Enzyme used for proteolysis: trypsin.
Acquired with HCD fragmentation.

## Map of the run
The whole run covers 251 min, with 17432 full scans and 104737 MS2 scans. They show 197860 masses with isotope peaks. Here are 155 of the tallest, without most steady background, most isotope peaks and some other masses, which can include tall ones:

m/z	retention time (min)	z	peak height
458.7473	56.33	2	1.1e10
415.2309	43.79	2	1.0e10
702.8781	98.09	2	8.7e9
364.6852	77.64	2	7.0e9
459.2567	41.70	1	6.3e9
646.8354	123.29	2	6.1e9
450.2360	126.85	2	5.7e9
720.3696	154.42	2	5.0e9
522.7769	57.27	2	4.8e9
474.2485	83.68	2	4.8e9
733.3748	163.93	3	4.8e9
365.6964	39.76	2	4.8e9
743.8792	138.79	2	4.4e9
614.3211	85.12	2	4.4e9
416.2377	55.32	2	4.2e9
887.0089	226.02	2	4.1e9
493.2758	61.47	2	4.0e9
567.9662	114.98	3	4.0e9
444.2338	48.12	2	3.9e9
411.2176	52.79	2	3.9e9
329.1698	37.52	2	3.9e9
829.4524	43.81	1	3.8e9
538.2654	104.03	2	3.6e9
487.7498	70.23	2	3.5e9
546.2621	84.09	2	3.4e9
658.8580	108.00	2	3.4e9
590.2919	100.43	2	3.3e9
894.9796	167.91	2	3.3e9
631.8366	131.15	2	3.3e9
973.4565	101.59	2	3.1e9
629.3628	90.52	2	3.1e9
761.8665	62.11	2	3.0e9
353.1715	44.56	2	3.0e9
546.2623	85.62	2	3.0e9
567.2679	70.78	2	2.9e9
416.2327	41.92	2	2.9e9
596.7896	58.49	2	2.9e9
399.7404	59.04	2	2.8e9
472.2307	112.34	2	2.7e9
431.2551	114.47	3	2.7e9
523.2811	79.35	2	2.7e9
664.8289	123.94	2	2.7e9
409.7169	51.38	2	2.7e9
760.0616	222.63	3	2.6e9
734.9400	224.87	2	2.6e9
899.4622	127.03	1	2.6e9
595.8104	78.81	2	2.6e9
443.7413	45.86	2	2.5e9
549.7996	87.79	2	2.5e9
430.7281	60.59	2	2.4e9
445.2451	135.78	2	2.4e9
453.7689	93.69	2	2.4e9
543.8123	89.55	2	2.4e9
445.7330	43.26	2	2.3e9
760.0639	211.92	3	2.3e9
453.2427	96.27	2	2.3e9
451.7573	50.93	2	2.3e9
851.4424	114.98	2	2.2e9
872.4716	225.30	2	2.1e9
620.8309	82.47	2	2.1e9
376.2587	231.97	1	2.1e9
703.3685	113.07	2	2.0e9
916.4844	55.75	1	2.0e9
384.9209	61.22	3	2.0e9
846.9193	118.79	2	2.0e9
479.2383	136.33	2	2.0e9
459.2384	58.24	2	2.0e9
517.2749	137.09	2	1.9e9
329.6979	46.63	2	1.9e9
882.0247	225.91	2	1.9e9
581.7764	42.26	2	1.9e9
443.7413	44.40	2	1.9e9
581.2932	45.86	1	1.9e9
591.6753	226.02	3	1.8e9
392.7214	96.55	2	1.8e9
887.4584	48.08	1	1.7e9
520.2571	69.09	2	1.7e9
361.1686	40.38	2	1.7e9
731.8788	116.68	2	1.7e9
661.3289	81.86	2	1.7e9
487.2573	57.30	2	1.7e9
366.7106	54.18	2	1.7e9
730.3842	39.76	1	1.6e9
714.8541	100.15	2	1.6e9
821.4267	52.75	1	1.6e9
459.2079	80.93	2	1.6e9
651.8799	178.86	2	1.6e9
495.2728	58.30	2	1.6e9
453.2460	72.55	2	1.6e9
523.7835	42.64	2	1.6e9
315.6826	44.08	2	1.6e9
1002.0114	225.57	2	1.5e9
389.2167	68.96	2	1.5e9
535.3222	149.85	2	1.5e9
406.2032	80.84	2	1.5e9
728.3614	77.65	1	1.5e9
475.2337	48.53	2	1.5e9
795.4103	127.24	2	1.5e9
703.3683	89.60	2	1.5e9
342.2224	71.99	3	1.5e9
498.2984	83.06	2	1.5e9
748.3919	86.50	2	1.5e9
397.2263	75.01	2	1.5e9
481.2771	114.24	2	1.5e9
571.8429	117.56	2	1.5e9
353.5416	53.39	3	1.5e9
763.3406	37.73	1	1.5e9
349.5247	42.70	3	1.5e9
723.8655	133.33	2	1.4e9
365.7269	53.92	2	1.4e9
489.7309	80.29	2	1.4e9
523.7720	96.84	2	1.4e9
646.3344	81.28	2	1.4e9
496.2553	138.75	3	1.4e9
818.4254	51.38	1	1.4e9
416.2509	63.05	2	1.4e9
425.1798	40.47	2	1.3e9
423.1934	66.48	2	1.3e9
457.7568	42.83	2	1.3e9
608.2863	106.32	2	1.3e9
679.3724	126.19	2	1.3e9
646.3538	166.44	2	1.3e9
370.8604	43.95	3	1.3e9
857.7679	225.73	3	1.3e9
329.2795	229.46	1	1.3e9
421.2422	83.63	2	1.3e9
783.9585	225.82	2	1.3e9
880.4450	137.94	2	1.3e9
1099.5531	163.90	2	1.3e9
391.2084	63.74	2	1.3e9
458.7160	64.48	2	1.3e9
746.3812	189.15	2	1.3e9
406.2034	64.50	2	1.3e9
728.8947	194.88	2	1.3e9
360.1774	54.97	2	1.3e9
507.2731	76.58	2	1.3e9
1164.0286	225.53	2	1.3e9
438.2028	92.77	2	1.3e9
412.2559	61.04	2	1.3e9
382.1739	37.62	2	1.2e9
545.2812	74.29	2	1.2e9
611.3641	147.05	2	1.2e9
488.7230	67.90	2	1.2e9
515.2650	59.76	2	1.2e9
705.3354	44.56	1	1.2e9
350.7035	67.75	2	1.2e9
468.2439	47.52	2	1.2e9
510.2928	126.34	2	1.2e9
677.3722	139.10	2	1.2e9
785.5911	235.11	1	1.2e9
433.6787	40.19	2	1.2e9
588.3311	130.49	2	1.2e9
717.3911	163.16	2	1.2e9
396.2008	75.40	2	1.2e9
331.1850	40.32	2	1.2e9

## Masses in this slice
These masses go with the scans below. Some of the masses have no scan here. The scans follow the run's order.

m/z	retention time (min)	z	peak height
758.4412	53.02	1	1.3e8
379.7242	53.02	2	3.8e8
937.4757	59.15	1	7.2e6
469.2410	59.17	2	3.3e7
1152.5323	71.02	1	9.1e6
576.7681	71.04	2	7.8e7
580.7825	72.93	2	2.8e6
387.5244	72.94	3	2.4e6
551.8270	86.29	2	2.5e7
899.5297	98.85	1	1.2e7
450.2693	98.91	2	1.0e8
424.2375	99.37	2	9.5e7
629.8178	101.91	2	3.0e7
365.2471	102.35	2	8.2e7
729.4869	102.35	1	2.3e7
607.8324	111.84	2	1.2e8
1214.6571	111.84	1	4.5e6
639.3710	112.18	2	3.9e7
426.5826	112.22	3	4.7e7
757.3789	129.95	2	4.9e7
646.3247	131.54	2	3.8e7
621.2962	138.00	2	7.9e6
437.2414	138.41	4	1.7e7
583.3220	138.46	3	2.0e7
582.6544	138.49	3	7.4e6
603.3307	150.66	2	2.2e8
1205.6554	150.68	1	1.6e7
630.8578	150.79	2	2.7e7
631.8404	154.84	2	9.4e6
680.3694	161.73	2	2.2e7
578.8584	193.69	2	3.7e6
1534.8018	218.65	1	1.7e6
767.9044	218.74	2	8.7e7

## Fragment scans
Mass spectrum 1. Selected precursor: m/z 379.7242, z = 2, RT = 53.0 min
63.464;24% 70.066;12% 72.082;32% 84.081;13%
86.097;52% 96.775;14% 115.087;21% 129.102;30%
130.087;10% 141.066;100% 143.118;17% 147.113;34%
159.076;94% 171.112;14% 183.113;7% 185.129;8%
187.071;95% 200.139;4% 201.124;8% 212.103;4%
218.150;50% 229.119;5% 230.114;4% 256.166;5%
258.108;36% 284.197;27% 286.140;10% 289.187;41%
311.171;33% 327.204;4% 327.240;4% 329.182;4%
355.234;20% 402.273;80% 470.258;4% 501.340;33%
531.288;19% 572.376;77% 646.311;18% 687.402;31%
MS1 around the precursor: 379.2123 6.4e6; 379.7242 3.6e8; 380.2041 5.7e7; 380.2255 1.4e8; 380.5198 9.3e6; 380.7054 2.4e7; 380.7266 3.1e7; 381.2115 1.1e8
Rank 1: ADAVLAAK
ID confidence: very high
Peak identities:
72.08	imm(V)
84.08	imm(K-NH3)
86.10	imm(L/I)
129.10	y1-H2O
130.09	y1-NH3
143.12	AV-CO internal
147.11	y1
159.08	a2
171.11	AV internal
185.13	LA internal
187.07	b2
200.14	y2-H2O
201.12	y2-NH3
218.15	y2
230.11	a3
256.17	LAA internal
258.11	b3
284.20	AVL internal
286.14	DAV internal
289.19	y3
355.23	AVLA internal
402.27	y4
470.26	b5
501.34	y5
572.38	y6
687.40	y7

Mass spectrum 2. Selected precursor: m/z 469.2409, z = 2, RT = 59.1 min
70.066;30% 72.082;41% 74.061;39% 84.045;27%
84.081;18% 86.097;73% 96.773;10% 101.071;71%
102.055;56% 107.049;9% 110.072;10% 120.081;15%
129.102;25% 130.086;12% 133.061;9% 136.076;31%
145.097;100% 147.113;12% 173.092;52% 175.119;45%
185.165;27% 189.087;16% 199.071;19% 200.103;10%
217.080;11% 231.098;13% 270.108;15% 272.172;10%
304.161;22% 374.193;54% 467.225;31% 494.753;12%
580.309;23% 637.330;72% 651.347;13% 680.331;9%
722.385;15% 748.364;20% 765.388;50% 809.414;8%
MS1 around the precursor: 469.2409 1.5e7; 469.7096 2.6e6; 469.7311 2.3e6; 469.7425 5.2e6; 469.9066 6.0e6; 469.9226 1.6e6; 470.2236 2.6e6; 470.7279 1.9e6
Rank 1: TAQGLYER
ID confidence: very high
Peak identities:
74.06	a1
84.05	imm(E-H2O)
86.10	imm(L/I)
101.07	imm(Q)
102.06	imm(E)
136.08	imm(Y)
145.10	a2
173.09	b2
175.12	y1
200.10	AQ internal
304.16	y2
374.19	y6-H2O^2+
467.23	y3
580.31	y4
637.33	y5
748.36	y6-NH3
765.39	y6

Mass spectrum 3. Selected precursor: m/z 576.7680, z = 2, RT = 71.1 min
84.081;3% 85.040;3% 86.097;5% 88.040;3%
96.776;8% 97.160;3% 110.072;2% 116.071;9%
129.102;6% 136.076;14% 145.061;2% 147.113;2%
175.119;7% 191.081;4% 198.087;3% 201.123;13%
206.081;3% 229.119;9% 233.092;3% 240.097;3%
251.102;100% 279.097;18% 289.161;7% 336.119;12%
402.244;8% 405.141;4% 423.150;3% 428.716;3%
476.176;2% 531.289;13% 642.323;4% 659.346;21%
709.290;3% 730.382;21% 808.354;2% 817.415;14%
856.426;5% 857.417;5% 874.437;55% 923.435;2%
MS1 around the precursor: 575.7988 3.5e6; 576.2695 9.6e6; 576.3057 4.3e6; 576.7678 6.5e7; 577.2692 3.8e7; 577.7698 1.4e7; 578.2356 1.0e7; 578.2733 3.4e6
Rank 1: DYGSAQELNR
ID confidence: very high
Peak identities:
86.10	imm(L/I)
88.04	a1
136.08	imm(Y)
145.06	GS internal
175.12	y1
251.10	a2
279.10	b2
289.16	y2
336.12	b3
402.24	y3
405.14	b4-H2O
423.15	b4
428.72	y8-H2O^2+
476.18	b5-H2O
531.29	y4
642.32	y5-NH3
659.35	y5
730.38	y6
817.42	y7
856.43	y8-H2O
857.42	y8-NH3
874.44	y8

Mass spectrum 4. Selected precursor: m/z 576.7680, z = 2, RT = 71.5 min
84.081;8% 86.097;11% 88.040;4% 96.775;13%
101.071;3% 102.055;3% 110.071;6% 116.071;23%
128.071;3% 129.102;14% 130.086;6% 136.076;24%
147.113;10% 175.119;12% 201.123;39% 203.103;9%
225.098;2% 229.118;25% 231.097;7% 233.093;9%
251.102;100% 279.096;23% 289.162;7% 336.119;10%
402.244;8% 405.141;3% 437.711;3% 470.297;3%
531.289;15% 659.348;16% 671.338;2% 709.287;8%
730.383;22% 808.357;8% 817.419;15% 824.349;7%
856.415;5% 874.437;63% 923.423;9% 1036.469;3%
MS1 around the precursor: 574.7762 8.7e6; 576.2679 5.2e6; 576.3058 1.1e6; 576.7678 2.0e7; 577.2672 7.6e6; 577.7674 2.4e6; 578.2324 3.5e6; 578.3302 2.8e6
The same precursor as scan 3 and at about the same time. The peaks in common include that scan's y1, y2, y3, y4, y5, y6, y7 and y8.
Rank 1: DYGSAQELNR
ID confidence: very high
Peak identities:
86.10	imm(L/I)
88.04	a1
101.07	imm(Q)
102.06	imm(E)
136.08	imm(Y)
175.12	y1
251.10	a2
279.10	b2
289.16	y2
336.12	b3
402.24	y3
405.14	b4-H2O
531.29	y4
659.35	y5
730.38	y6
817.42	y7
874.44	y8

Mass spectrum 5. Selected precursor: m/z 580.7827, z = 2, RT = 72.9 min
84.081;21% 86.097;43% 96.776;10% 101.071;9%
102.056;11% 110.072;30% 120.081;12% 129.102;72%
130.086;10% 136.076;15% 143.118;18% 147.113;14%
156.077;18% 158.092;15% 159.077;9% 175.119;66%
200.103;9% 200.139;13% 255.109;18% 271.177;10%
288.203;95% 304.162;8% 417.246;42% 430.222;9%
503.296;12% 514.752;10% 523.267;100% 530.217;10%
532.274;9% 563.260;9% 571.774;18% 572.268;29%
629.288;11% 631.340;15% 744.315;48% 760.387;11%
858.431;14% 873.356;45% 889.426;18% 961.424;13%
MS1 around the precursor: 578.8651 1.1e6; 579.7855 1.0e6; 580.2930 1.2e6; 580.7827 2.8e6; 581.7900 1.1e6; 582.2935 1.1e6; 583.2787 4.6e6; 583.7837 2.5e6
Rank 1: DREEVDELR
ID confidence: very high
Peak identities:
86.10	imm(L/I)
102.06	imm(E)
158.09	y1-NH3
175.12	y1
255.11	b2-NH3
271.18	y2-NH3
288.20	y2
417.25	y3
514.75	y8-NH3^2+
523.27	y8^2+
530.22	b4
532.27	y4
571.77	precursor-H2O^2+
572.27	precursor-NH3^2+
629.29	b5
631.34	y5
744.32	b6
760.39	y6
873.36	b7
889.43	y7

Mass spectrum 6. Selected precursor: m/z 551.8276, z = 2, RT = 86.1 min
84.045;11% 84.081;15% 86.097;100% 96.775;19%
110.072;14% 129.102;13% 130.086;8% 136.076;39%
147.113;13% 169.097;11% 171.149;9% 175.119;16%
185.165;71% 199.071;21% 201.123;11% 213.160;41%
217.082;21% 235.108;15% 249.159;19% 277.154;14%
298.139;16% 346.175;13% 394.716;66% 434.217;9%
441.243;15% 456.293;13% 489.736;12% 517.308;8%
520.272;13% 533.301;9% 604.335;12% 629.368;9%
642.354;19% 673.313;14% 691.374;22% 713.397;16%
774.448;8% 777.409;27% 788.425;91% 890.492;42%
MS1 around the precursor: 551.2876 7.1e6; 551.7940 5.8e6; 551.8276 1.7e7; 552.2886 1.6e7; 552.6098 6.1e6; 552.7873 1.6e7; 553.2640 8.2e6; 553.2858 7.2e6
Rank 1: VILGTVTANSK
ID confidence: high
Peak identities:
84.08	imm(K-NH3)
86.10	imm(L/I)
129.10	y1-H2O
130.09	y1-NH3
147.11	y1
185.17	a2
213.16	b2
520.27	y5
777.41	y8
890.49	y9

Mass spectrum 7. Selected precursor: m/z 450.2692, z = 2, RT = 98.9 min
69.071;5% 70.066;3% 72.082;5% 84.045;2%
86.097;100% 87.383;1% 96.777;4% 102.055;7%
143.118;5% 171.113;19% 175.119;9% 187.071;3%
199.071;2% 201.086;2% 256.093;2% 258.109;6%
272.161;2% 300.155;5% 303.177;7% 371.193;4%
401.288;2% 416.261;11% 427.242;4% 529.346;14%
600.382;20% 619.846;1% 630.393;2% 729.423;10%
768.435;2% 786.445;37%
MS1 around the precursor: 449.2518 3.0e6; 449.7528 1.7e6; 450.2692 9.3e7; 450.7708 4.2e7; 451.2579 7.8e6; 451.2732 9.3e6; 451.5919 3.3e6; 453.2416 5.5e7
Rank 1: IGEAILQR
ID confidence: very high
Peak identities:
84.05	imm(E-H2O)
86.10	imm(L/I)
102.06	imm(E)
143.12	a2
171.11	b2
175.12	y1
187.07	GE internal
201.09	EA internal
258.11	GEA internal
272.16	a3
300.16	b3
303.18	y2
371.19	b4
416.26	y3
529.35	y4
600.38	y5
729.42	y6
768.44	y7-H2O
786.45	y7

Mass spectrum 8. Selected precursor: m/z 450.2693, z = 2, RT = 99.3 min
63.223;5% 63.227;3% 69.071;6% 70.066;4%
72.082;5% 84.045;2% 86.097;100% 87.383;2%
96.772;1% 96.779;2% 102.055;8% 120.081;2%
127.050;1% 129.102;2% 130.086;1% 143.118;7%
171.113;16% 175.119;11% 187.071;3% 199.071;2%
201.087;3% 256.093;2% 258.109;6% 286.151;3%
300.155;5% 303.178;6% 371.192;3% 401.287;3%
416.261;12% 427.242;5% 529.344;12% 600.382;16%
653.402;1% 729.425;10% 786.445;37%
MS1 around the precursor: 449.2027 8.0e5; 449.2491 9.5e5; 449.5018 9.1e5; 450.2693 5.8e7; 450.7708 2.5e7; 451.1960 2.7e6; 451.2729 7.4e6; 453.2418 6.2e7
Same precursor as scan 7 and at about the same time. Shared peaks include that scan's b4, y1, y2, y3, y4, y5, y6 and y7.
Rank 1: IGEAILQR
ID confidence: very high
Peak identities:
84.05	imm(E-H2O)
86.10	imm(L/I)
102.06	imm(E)
143.12	a2
171.11	b2
175.12	y1
187.07	GE internal
201.09	EA internal
258.11	GEA internal
286.15	y2-NH3
300.16	b3
303.18	y2
371.19	b4
416.26	y3
529.34	y4
600.38	y5
729.43	y6
786.45	y7

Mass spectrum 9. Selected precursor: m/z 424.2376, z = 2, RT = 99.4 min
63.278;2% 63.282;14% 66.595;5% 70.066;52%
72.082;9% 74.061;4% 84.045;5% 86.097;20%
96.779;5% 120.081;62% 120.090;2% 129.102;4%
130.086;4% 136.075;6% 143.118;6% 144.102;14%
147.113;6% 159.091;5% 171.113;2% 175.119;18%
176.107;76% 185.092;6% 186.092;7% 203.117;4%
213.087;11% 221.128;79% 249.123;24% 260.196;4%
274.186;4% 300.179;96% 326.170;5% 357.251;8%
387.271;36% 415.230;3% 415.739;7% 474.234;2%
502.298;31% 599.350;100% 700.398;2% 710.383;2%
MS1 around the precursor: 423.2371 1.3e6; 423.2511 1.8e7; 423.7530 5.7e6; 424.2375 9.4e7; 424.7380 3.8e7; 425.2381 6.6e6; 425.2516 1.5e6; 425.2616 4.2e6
Rank 1: FTPDLVR
ID confidence: very high
Peak identities:
70.07	imm(P)
72.08	imm(V)
74.06	imm(T)
86.10	imm(L/I)
120.08	imm(F)
175.12	y1
185.09	PD-CO internal
213.09	PD internal
221.13	a2
249.12	b2
274.19	y2
300.18	y5^2+
326.17	PDL internal
387.27	y3
415.23	precursor-H2O^2+
502.30	y4
599.35	y5
700.40	y6

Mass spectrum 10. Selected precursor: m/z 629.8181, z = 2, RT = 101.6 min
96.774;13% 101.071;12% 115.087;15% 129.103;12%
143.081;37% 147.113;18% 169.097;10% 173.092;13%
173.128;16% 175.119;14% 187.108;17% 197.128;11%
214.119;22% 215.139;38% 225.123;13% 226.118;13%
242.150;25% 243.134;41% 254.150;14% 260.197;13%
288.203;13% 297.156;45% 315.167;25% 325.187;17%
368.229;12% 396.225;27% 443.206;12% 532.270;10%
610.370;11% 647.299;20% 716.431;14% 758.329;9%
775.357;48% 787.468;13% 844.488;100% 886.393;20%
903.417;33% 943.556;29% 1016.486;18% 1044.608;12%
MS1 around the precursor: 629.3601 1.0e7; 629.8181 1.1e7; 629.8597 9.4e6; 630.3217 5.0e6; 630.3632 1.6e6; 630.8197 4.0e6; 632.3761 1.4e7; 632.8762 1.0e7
Rank 1: ELLQQDEDLR
ID confidence: very high
Peak identities:
101.07	imm(Q)
175.12	y1
215.14	a2
225.12	b2-H2O
243.13	b2
288.20	y2
443.21	y7-H2O^2+
532.27	y4
647.30	y5
758.33	y6-NH3
775.36	y6
886.39	y7-NH3
903.42	y7

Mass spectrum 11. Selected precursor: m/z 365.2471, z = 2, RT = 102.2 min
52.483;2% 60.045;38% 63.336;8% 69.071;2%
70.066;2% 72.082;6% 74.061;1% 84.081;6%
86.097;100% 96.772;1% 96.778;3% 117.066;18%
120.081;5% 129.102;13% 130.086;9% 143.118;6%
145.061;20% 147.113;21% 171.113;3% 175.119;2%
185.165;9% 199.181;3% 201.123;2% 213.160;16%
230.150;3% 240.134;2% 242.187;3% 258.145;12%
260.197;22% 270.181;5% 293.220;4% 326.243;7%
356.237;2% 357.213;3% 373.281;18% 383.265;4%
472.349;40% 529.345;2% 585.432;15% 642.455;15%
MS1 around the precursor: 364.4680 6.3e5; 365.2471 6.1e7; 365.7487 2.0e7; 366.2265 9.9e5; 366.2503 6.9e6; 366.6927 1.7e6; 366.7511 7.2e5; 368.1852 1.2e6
Rank 1: SGIVLLK
ID confidence: very high
Peak identities:
60.05	a1
72.08	imm(V)
84.08	imm(K-NH3)
86.10	imm(L/I)
117.07	a2
129.10	y1-H2O
130.09	y1-NH3
143.12	GI-CO internal
145.06	b2
147.11	y1
171.11	GI internal
185.17	IV-CO internal
213.16	IV internal
230.15	a3
240.13	b3-H2O
242.19	y2-H2O
258.15	b3
260.20	y2
270.18	GIV internal
293.22	y5^2+
326.24	IVL internal
356.24	precursor-H2O^2+
357.21	b4
373.28	y3
383.27	GIVL internal
472.35	y4
585.43	y5
642.46	y6

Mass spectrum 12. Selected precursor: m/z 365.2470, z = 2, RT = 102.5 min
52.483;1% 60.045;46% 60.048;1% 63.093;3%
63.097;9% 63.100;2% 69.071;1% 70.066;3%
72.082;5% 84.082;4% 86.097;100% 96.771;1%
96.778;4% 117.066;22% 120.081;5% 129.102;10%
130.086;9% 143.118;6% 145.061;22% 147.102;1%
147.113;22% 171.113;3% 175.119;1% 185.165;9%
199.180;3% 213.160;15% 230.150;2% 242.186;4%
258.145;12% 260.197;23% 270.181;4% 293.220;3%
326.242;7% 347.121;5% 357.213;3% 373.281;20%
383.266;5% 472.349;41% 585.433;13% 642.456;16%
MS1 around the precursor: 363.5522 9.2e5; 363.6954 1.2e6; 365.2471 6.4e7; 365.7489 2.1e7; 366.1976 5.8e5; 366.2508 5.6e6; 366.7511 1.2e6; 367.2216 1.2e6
The same precursor as scan 11 and at about the same time. Recurring here: that scan's b4, y1, y2, y3, y4, y5, y5^2+ and y6.
Rank 1: SGIVLLK
ID confidence: very high
Peak identities:
60.05	a1
72.08	imm(V)
84.08	imm(K-NH3)
86.10	imm(L/I)
117.07	a2
129.10	y1-H2O
130.09	y1-NH3
143.12	GI-CO internal
145.06	b2
147.11	y1
171.11	GI internal
185.17	IV-CO internal
213.16	IV internal
230.15	a3
242.19	y2-H2O
258.15	b3
260.20	y2
270.18	GIV internal
293.22	y5^2+
326.24	IVL internal
357.21	b4
373.28	y3
383.27	GIVL internal
472.35	y4
585.43	y5
642.46	y6

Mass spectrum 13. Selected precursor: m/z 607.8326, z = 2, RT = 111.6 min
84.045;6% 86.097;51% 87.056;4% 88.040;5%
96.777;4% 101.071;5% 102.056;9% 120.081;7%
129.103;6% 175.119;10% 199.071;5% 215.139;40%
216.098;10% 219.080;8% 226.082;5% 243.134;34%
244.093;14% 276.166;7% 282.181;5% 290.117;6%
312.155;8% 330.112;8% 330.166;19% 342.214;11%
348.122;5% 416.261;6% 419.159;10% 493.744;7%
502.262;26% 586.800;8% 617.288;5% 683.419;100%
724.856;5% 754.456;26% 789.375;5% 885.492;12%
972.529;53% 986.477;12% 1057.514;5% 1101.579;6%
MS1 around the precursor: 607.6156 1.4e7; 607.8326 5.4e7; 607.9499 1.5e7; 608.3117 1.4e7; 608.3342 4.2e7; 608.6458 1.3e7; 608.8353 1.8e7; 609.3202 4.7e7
Rank 1: IESMAPGIIQR
ID confidence: very high
Peak identities:
84.05	imm(E-H2O)
86.10	imm(L/I)
101.07	imm(Q)
102.06	imm(E)
175.12	y1
215.14	a2
219.08	SM internal
243.13	b2
290.12	SMA internal
312.16	b3-H2O
330.11	ESM-H2O internal
330.17	b3
342.21	y6^2+
348.12	ESM internal
416.26	y3
419.16	ESMA internal
683.42	y6
754.46	y7
885.49	y8
972.53	y9
1101.58	y10

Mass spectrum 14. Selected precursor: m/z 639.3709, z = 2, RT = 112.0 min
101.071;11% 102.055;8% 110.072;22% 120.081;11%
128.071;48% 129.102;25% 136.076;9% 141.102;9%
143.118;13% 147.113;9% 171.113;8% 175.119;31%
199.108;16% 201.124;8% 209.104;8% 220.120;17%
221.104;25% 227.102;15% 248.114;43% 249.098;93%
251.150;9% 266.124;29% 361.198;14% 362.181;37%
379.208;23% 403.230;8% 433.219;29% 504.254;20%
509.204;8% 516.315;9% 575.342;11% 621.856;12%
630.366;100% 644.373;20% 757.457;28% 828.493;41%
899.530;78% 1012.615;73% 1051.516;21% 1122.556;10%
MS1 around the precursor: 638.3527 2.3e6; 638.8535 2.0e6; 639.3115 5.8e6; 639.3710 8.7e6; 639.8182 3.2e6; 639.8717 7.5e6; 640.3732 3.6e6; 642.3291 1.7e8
Rank 1: QHLAALQIVER
ID confidence: very high
Peak identities:
101.07	a1
102.06	imm(E)
110.07	imm(H)
175.12	y1
248.11	b2-H2O
249.10	b2-NH3
251.15	HL internal
266.12	b2
361.20	b3-H2O
362.18	b3-NH3
379.21	b3
403.23	y3
433.22	b4-NH3
504.25	b5-NH3
516.32	y4
575.34	y10^2+
630.37	precursor-H2O^2+
644.37	y5
757.46	y6
828.49	y7
899.53	y8
1012.62	y9

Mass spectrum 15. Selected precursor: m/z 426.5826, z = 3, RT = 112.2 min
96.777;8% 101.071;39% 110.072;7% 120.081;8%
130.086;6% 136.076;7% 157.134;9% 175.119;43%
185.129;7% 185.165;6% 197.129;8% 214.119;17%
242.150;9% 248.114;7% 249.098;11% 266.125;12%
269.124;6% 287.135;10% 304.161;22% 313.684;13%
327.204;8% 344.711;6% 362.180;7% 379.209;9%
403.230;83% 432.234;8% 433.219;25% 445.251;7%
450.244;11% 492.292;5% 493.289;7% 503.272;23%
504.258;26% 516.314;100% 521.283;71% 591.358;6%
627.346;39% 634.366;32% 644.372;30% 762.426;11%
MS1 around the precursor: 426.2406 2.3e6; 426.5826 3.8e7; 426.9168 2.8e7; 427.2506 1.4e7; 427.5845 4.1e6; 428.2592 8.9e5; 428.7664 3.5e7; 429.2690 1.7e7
The same neutral mass as scan 14, at another charge and at about the same time. The peaks in common include scan 14's b2, b3, y1, y3, y4 and y5.
Rank 1: QHLAALQIVER
ID confidence: very high
Peak identities:
101.07	a1
110.07	imm(H)
157.13	LA-CO internal
175.12	y1
185.13	LA internal
242.15	LQ internal
248.11	b2-H2O
249.10	b2-NH3
266.13	b2
287.14	y2-NH3
304.16	y2
313.68	y5-H2O^2+
362.18	b3-NH3
379.21	b3
403.23	y3
432.23	b4-H2O
433.22	b4-NH3
450.24	b4
493.29	a5
503.27	b5-H2O
504.26	b5-NH3
516.31	y4
521.28	b5
627.35	y5-NH3
634.37	b6
644.37	y5
762.43	b7

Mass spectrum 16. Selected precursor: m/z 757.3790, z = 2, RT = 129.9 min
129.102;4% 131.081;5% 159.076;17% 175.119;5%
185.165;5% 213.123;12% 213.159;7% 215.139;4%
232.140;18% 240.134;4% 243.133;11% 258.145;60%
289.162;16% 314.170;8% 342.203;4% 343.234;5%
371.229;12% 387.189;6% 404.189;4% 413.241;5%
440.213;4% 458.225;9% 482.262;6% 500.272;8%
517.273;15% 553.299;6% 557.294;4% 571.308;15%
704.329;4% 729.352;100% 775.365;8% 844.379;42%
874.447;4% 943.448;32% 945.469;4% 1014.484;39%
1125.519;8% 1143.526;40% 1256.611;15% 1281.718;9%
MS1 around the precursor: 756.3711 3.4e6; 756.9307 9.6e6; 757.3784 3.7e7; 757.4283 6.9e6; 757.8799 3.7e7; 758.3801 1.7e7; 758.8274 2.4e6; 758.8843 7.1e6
Rank 1: SAVIEAVDPDLDNR
ID confidence: very high
Peak identities:
131.08	a2
159.08	b2
175.12	y1
185.17	VI-CO internal
213.16	VI internal
215.14	IE-CO internal
240.13	b3-H2O
243.13	IE internal
258.15	b3
289.16	y2
314.17	IEA internal
342.20	VIE internal
343.23	a4
371.23	b4
404.19	y3
413.24	AVIE internal
482.26	b5-H2O
500.27	b5
517.27	y4
553.30	b6-H2O
571.31	b6
729.35	y6
844.38	y7
943.45	y8
1014.48	y9
1125.52	y10-H2O
1143.53	y10
1256.61	y11

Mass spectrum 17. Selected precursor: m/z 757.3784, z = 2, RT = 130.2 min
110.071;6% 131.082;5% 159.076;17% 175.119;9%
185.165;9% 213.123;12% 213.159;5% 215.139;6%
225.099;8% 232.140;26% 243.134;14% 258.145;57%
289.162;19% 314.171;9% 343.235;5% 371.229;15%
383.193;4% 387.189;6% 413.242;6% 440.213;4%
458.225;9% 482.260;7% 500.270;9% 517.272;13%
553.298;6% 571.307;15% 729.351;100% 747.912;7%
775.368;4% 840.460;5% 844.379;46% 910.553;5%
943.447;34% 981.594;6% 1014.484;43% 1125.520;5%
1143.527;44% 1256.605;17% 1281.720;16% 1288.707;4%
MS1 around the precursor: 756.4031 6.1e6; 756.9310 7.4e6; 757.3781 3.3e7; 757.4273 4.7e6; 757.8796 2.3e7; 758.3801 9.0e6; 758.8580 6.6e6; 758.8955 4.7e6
Same precursor as scan 16 and at about the same time. Shared peaks include that scan's y2, y4, y6, y7, y8, y9, y10 and y11.
Rank 1: SAVIEAVDPDLDNR
ID confidence: very high
Peak identities:
131.08	a2
159.08	b2
175.12	y1
185.17	VI-CO internal
213.16	VI internal
215.14	IE-CO internal
243.13	IE internal
258.15	b3
289.16	y2
314.17	IEA internal
343.24	a4
371.23	b4
383.19	AVDP internal
413.24	AVIE internal
482.26	b5-H2O
500.27	b5
517.27	y4
553.30	b6-H2O
571.31	b6
729.35	y6
844.38	y7
943.45	y8
1014.48	y9
1125.52	y10-H2O
1143.53	y10
1256.61	y11

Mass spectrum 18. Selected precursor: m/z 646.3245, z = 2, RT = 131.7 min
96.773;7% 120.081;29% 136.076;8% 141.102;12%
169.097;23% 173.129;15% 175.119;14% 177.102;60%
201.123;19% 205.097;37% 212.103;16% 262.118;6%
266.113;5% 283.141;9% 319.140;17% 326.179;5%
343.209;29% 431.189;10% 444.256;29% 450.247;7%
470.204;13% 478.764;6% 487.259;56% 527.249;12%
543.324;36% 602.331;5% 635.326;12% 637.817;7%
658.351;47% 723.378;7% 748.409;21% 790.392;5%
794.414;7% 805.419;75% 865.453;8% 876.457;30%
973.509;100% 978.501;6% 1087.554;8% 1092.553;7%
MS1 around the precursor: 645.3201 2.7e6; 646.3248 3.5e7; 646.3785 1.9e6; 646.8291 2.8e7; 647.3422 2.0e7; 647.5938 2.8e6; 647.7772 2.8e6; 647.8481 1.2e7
Rank 1: GFNPAFDVTPAR
ID confidence: very high
Peak identities:
120.08	imm(F)
141.10	PA-CO internal
169.10	PA internal
173.13	VT-CO internal
175.12	y1
177.10	a2
201.12	VT internal
205.10	b2
212.10	NP internal
262.12	FN internal
283.14	NPA internal
319.14	b3
326.18	y3-NH3
343.21	y3
431.19	PAFD internal
444.26	y4
470.20	b5-NH3
487.26	y9^2+
543.32	y5
637.82	precursor-NH3^2+
658.35	y6
805.42	y7
876.46	y8
973.51	y9
1087.55	y10

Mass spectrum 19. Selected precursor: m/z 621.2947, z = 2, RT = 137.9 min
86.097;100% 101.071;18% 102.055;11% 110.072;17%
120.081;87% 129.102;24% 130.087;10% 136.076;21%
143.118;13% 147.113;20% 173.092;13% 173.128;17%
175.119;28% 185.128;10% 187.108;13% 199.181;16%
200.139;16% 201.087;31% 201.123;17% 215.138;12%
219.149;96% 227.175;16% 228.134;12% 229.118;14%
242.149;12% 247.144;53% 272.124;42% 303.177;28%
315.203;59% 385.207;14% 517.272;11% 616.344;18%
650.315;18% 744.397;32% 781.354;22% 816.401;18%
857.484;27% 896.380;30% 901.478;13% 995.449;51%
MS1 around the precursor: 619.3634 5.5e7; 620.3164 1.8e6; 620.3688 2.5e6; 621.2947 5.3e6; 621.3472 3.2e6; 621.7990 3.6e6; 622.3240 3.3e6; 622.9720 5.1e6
Rank 1: FVVDMGYDPAK
ID confidence: very high
Peak identities:
120.08	imm(F)
129.10	y1-H2O
130.09	y1-NH3
136.08	imm(Y)
147.11	y1
200.14	y2-H2O
201.12	y2-NH3
219.15	a2
247.14	b2
315.20	y3
650.32	y6
781.35	y7
896.38	y8
995.45	y9

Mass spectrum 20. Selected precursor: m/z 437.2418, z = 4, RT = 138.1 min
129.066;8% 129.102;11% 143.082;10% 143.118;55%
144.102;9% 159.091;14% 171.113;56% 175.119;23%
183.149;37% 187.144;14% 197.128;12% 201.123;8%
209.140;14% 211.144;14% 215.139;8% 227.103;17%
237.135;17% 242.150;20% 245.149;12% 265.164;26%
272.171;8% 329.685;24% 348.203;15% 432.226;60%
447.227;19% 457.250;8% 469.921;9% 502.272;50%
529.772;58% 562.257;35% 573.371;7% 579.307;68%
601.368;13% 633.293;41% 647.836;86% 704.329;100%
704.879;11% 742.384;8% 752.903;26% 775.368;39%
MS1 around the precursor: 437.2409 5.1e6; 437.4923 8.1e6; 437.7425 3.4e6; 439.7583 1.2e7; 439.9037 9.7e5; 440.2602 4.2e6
Rank 1: AGLPIHVWVDETRPR
ID confidence: very high
Peak identities:
129.07	b2
143.12	GL-CO internal
159.09	imm(W)
171.11	GL internal
175.12	y1
183.15	LP-CO internal
209.14	HV-CO internal
211.14	LP internal
237.14	HV internal
242.15	b3
265.16	y4^2+
272.17	y2
329.69	y5^2+
348.20	PIH internal
432.23	y10^3+
469.92	y11^3+
502.27	y12^3+
529.77	y8^2+
579.31	y9^2+
647.84	y10^2+
752.90	y12^2+

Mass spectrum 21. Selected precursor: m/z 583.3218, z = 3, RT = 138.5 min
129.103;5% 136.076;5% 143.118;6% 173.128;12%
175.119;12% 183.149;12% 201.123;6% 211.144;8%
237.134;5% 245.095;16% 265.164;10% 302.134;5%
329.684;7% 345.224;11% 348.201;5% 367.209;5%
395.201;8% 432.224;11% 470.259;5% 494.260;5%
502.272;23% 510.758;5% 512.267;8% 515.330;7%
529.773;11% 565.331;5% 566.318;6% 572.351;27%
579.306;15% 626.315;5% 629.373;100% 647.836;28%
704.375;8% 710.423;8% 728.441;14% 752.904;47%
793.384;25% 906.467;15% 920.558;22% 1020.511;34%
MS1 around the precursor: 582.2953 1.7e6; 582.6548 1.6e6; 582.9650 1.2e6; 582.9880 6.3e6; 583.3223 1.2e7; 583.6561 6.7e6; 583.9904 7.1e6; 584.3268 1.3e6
Rank 1: AGLPIHVWVDETRPR isolated at M+2
ID confidence: very high
Peak identities:
175.12	y1
265.16	y4^2+
329.68	y5^2+
348.20	PIH internal
502.27	y12^3+
529.77	y8^2+
579.31	y9^2+
647.84	y10^2+
704.38	y11^2+
752.90	y12^2+

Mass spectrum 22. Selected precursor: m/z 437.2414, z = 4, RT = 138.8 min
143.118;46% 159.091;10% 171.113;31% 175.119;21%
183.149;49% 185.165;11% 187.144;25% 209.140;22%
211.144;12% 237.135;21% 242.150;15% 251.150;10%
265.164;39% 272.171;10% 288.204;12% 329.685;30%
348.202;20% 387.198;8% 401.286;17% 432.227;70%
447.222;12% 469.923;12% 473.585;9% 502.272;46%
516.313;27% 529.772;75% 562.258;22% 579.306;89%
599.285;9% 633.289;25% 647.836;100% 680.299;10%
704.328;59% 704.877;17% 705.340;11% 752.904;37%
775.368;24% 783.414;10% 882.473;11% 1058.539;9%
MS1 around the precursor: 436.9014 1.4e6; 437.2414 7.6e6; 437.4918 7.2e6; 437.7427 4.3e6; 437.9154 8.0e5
Same precursor as scan 20. The peaks in common include that scan's y5^2+, y8^2+, y9^2+, y10^2+, y10^3+, y11^3+, y12^2+ and y12^3+.
Rank 1: AGLPIHVWVDETRPR
ID confidence: very high
Peak identities:
143.12	GL-CO internal
159.09	imm(W)
171.11	GL internal
175.12	y1
183.15	LP-CO internal
209.14	HV-CO internal
211.14	LP internal
237.14	HV internal
242.15	b3
251.15	IH internal
265.16	y4^2+
272.17	y2
329.69	y5^2+
348.20	PIH internal
387.20	y6^2+
432.23	y10^3+
469.92	y11^3+
502.27	y12^3+
529.77	y8^2+
579.31	y9^2+
647.84	y10^2+
752.90	y12^2+
1058.54	y8

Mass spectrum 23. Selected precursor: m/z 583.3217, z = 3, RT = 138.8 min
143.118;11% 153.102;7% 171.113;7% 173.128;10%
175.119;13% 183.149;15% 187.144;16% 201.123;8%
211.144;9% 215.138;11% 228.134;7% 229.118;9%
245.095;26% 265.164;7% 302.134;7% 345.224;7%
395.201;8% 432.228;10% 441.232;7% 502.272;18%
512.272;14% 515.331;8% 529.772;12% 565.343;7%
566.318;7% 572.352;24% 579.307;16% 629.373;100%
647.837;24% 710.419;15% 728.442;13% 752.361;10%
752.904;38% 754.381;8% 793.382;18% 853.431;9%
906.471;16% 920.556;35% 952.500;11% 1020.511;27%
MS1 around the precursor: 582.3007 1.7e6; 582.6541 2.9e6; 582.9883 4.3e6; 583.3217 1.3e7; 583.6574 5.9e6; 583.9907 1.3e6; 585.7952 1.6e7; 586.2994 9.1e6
Rank 1: AGLPIHVWVDETRPR isolated at M+2
ID confidence: high
Peak identities:
175.12	y1
265.16	y4^2+
502.27	y12^3+
529.77	y8^2+
579.31	y9^2+
647.84	y10^2+
752.90	y12^2+

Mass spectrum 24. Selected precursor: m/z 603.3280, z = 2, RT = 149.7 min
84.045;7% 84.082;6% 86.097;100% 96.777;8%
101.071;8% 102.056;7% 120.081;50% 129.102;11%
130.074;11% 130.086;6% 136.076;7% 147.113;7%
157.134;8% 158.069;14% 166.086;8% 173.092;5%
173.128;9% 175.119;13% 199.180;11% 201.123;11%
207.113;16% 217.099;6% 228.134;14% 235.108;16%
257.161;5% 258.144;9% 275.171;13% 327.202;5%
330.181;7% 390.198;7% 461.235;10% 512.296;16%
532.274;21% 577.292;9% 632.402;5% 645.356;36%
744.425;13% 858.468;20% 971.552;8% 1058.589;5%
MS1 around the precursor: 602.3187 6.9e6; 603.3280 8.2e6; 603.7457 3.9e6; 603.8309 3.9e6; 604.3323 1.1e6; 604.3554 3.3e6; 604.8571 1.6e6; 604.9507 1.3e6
Rank 1: FSLNVLAADQK
ID confidence: very high
Peak identities:
84.05	imm(Q-NH3)
84.08	imm(K-NH3)
86.10	imm(L/I)
101.07	imm(Q)
120.08	imm(F)
129.10	y1-H2O
130.09	y1-NH3
147.11	y1
173.13	SL-CO internal
201.12	SL internal
207.11	a2
217.10	b2-H2O
228.13	LN internal
235.11	b2
257.16	y2-H2O
258.14	y2-NH3
275.17	y2
327.20	LNV internal
330.18	b3-H2O
390.20	y3
461.24	y4
532.27	y5
645.36	y6
744.43	y7
858.47	y8
971.55	y9
1058.59	y10

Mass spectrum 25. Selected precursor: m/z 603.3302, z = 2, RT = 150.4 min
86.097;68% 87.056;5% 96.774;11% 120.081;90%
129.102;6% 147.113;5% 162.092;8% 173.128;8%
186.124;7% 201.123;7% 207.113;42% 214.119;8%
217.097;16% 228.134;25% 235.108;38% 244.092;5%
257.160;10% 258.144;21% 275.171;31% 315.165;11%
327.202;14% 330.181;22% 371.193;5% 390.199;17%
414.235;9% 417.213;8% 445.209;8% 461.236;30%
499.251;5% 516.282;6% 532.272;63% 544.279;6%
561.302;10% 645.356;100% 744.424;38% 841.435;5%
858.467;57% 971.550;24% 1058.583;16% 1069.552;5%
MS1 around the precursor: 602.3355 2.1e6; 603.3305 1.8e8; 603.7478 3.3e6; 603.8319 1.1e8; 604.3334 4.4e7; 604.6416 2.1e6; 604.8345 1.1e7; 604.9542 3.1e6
The same precursor as scan 24. Recurring here: scan 24's y3, y4, y5, y6, y7, y8, y9 and y10.
Rank 1: FSLNVLAADQK
ID confidence: very high
Peak identities:
86.10	imm(L/I)
87.06	imm(N)
120.08	imm(F)
129.10	y1-H2O
147.11	y1
173.13	SL-CO internal
186.12	NV-CO internal
201.12	SL internal
207.11	a2
214.12	NV internal
217.10	b2-H2O
228.13	LN internal
235.11	b2
244.09	DQ internal
257.16	y2-H2O
258.14	y2-NH3
275.17	y2
315.17	SLN internal
327.20	LNV internal
330.18	b3-H2O
371.19	LAAD internal
390.20	y3
414.24	SLNV internal
445.21	b4-NH3
461.24	y4
532.27	y5
544.28	b5-NH3
561.30	b5
645.36	y6
744.42	y7
841.44	y8-NH3
858.47	y8
971.55	y9
1058.58	y10

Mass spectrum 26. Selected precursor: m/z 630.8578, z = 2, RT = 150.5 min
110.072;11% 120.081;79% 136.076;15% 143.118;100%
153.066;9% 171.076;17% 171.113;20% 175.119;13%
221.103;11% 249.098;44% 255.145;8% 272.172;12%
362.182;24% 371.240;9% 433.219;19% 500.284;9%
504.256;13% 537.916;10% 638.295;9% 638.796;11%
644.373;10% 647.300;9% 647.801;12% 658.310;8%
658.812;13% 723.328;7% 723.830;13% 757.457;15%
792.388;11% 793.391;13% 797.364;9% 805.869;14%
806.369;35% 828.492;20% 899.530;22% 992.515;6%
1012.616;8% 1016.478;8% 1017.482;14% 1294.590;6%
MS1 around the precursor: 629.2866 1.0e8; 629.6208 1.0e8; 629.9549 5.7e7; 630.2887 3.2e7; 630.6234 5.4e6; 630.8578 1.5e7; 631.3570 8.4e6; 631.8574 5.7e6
Compared with scan 15, this peptide measures about 17.02 Da lighter. Shared peaks include that scan's y1 and y5. Shifted by that mass: scan 15's b2 to 249.10, b3 to 362.18, b4 to 433.22, b5 to 504.26.
Rank 1: (pyro)-QHLAALQIVER
ID confidence: very high
Peak identities:
110.07	imm(H)
175.12	y1
221.10	a2
249.10	b2
362.18	b3
433.22	b4
504.26	b5
644.37	y5
757.46	y6
828.49	y7
899.53	y8
1012.62	y9

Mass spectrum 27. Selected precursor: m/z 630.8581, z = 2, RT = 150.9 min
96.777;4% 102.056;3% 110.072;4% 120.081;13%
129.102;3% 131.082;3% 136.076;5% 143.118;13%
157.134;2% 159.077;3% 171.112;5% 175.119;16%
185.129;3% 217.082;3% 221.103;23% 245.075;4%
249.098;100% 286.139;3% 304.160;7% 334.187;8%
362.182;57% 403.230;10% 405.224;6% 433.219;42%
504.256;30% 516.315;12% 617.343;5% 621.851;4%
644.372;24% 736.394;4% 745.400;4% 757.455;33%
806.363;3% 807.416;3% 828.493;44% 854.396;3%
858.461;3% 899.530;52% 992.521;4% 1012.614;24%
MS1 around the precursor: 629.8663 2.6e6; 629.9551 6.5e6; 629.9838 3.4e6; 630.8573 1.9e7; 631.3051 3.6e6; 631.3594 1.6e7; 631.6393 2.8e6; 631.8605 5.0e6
Same precursor as scan 26 and at about the same time. Recurring here: that scan's b4, b5, y1, y5, y6, y7, y8 and y9.
Rank 1: (pyro)-QHLAALQIVER
ID confidence: very high
Peak identities:
102.06	imm(E)
110.07	imm(H)
157.13	LA-CO internal
175.12	y1
185.13	LA internal
221.10	a2
249.10	b2
304.16	y2
334.19	a3
362.18	b3
403.23	y3
405.22	a4
433.22	b4
504.26	b5
516.32	y4
617.34	b6
621.85	precursor-H2O^2+
644.37	y5
745.40	b7
757.46	y6
828.49	y7
899.53	y8
1012.61	y9

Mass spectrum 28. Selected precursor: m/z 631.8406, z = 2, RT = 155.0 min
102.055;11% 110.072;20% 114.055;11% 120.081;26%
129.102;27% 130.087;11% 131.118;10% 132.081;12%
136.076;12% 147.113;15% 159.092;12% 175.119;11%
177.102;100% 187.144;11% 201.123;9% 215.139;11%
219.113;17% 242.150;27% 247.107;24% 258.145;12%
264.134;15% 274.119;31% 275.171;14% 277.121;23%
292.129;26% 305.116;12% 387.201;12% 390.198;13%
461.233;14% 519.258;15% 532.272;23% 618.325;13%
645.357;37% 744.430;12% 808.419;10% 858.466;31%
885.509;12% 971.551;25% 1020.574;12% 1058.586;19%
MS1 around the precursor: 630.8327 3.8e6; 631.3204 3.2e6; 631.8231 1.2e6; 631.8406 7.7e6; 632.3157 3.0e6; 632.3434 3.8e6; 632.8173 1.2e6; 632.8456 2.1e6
Against scan 25, the neutral mass is about 57.02 Da heavier. The peaks in common include scan 25's y3, y4, y5, y6, y7, y8, y9 and y10. Moved by the same mass: scan 25's b2 to 292.13, b5 to 618.33.
Rank 1: (cam)-FSLNVLAADQK
ID confidence: high
Peak identities:
120.08	imm(F)
129.10	y1-H2O
130.09	y1-NH3
147.11	y1
177.10	a1
201.12	SL internal
258.15	y2-NH3
264.13	a2
274.12	b2-H2O
275.17	y2
292.13	b2
387.20	b3-H2O
390.20	y3
461.23	y4
519.26	b4
532.27	y5
618.33	b5
645.36	y6
744.43	y7
858.47	y8
971.55	y9
1058.59	y10

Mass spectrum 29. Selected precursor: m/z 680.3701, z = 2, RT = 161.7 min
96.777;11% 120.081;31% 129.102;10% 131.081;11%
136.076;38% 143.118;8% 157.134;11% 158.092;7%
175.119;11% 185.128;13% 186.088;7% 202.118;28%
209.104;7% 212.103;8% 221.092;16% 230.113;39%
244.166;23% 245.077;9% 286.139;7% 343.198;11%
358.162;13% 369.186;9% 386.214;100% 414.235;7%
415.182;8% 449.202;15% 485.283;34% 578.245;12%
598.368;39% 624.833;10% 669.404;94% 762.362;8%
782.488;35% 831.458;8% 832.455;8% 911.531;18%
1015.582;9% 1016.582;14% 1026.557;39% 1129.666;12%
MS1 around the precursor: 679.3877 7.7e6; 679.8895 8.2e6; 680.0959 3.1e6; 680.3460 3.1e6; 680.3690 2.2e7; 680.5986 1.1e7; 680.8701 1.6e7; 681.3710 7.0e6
Rank 1: YGIDEIALVPGGR
ID confidence: very high
Peak identities:
136.08	imm(Y)
157.13	IA-CO internal
158.09	y1-NH3
175.12	y1
185.13	IA internal
212.10	PGG internal
221.09	b2
245.08	DE internal
286.14	GID internal
358.16	IDE internal
369.19	y4-NH3
386.21	y4
415.18	GIDE internal
449.20	b4
485.28	y5
578.25	b5
598.37	y6
669.40	y7
762.36	b7
782.49	y8
911.53	y9
1026.56	y10

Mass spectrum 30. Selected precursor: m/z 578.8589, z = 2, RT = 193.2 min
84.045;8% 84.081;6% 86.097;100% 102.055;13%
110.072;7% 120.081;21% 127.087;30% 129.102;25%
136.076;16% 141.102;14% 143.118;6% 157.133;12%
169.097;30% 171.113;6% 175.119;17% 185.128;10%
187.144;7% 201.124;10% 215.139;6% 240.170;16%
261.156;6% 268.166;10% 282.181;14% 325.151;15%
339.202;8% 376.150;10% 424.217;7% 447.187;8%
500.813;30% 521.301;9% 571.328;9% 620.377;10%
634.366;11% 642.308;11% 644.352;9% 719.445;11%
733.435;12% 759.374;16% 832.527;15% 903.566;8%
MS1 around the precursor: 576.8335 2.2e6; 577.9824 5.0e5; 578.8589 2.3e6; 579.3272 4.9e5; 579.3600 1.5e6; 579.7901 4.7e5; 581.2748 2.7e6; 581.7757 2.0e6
Rank 1: GVPALVVFLNK
ID confidence: very high
Peak identities:
84.08	imm(K-NH3)
86.10	imm(L/I)
120.08	imm(F)
129.10	a2
261.16	y2
268.17	VPA internal
282.18	PAL internal
500.81	y9^2+
620.38	y5
719.45	y6
832.53	y7
903.57	y8

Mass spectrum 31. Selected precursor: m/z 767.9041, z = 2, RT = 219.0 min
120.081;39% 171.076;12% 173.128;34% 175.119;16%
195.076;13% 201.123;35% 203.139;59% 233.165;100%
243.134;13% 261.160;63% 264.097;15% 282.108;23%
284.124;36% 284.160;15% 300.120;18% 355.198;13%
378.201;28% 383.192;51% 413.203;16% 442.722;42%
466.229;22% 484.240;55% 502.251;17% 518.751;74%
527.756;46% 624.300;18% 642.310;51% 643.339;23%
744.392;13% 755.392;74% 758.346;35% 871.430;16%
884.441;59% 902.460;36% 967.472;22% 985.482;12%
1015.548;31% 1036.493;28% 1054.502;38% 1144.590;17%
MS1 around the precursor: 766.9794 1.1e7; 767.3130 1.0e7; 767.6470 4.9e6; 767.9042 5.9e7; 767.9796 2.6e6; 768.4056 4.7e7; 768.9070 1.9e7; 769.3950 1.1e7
Rank 1: FLPGEVTSAIETSLA
ID confidence: very high
Peak identities:
120.08	imm(F)
203.14	y2
233.17	a2
261.16	b2
284.12	PGE internal
383.19	PGEV internal
484.24	PGEVT internal
502.25	y5-H2O
643.34	b6
744.39	b7
902.46	b9
1015.55	b10
1144.59	b11

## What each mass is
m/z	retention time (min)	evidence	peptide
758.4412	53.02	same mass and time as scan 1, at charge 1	ADAVLAAK
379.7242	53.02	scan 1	ADAVLAAK
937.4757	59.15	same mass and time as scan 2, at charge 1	TAQGLYER
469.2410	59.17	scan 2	TAQGLYER
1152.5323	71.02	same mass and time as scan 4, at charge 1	DYGSAQELNR
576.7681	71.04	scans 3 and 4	DYGSAQELNR
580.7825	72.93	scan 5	DREEVDELR
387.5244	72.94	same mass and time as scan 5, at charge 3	DREEVDELR
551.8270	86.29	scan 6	VILGTVTANSK
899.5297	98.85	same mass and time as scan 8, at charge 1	IGEAILQR
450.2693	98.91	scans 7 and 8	IGEAILQR
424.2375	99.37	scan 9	FTPDLVR
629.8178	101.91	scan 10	ELLQQDEDLR
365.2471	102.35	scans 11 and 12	SGIVLLK
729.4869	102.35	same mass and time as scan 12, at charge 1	SGIVLLK
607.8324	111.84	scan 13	IESMAPGIIQR
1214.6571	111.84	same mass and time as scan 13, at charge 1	IESMAPGIIQR
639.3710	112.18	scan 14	QHLAALQIVER
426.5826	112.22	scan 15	QHLAALQIVER
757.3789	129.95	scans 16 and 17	SAVIEAVDPDLDNR
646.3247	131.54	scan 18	GFNPAFDVTPAR
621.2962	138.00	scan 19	FVVDMGYDPAK
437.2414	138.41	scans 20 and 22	AGLPIHVWVDETRPR
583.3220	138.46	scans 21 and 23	AGLPIHVWVDETRPR isolated at M+2
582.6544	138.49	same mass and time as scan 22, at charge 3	AGLPIHVWVDETRPR
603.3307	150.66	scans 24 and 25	FSLNVLAADQK
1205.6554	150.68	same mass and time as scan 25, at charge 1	FSLNVLAADQK
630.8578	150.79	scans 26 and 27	(pyro)-QHLAALQIVER
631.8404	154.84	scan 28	(cam)-FSLNVLAADQK
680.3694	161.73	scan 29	YGIDEIALVPGGR
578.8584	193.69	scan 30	GVPALVVFLNK
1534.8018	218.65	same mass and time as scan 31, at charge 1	FLPGEVTSAIETSLA
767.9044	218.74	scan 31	FLPGEVTSAIETSLA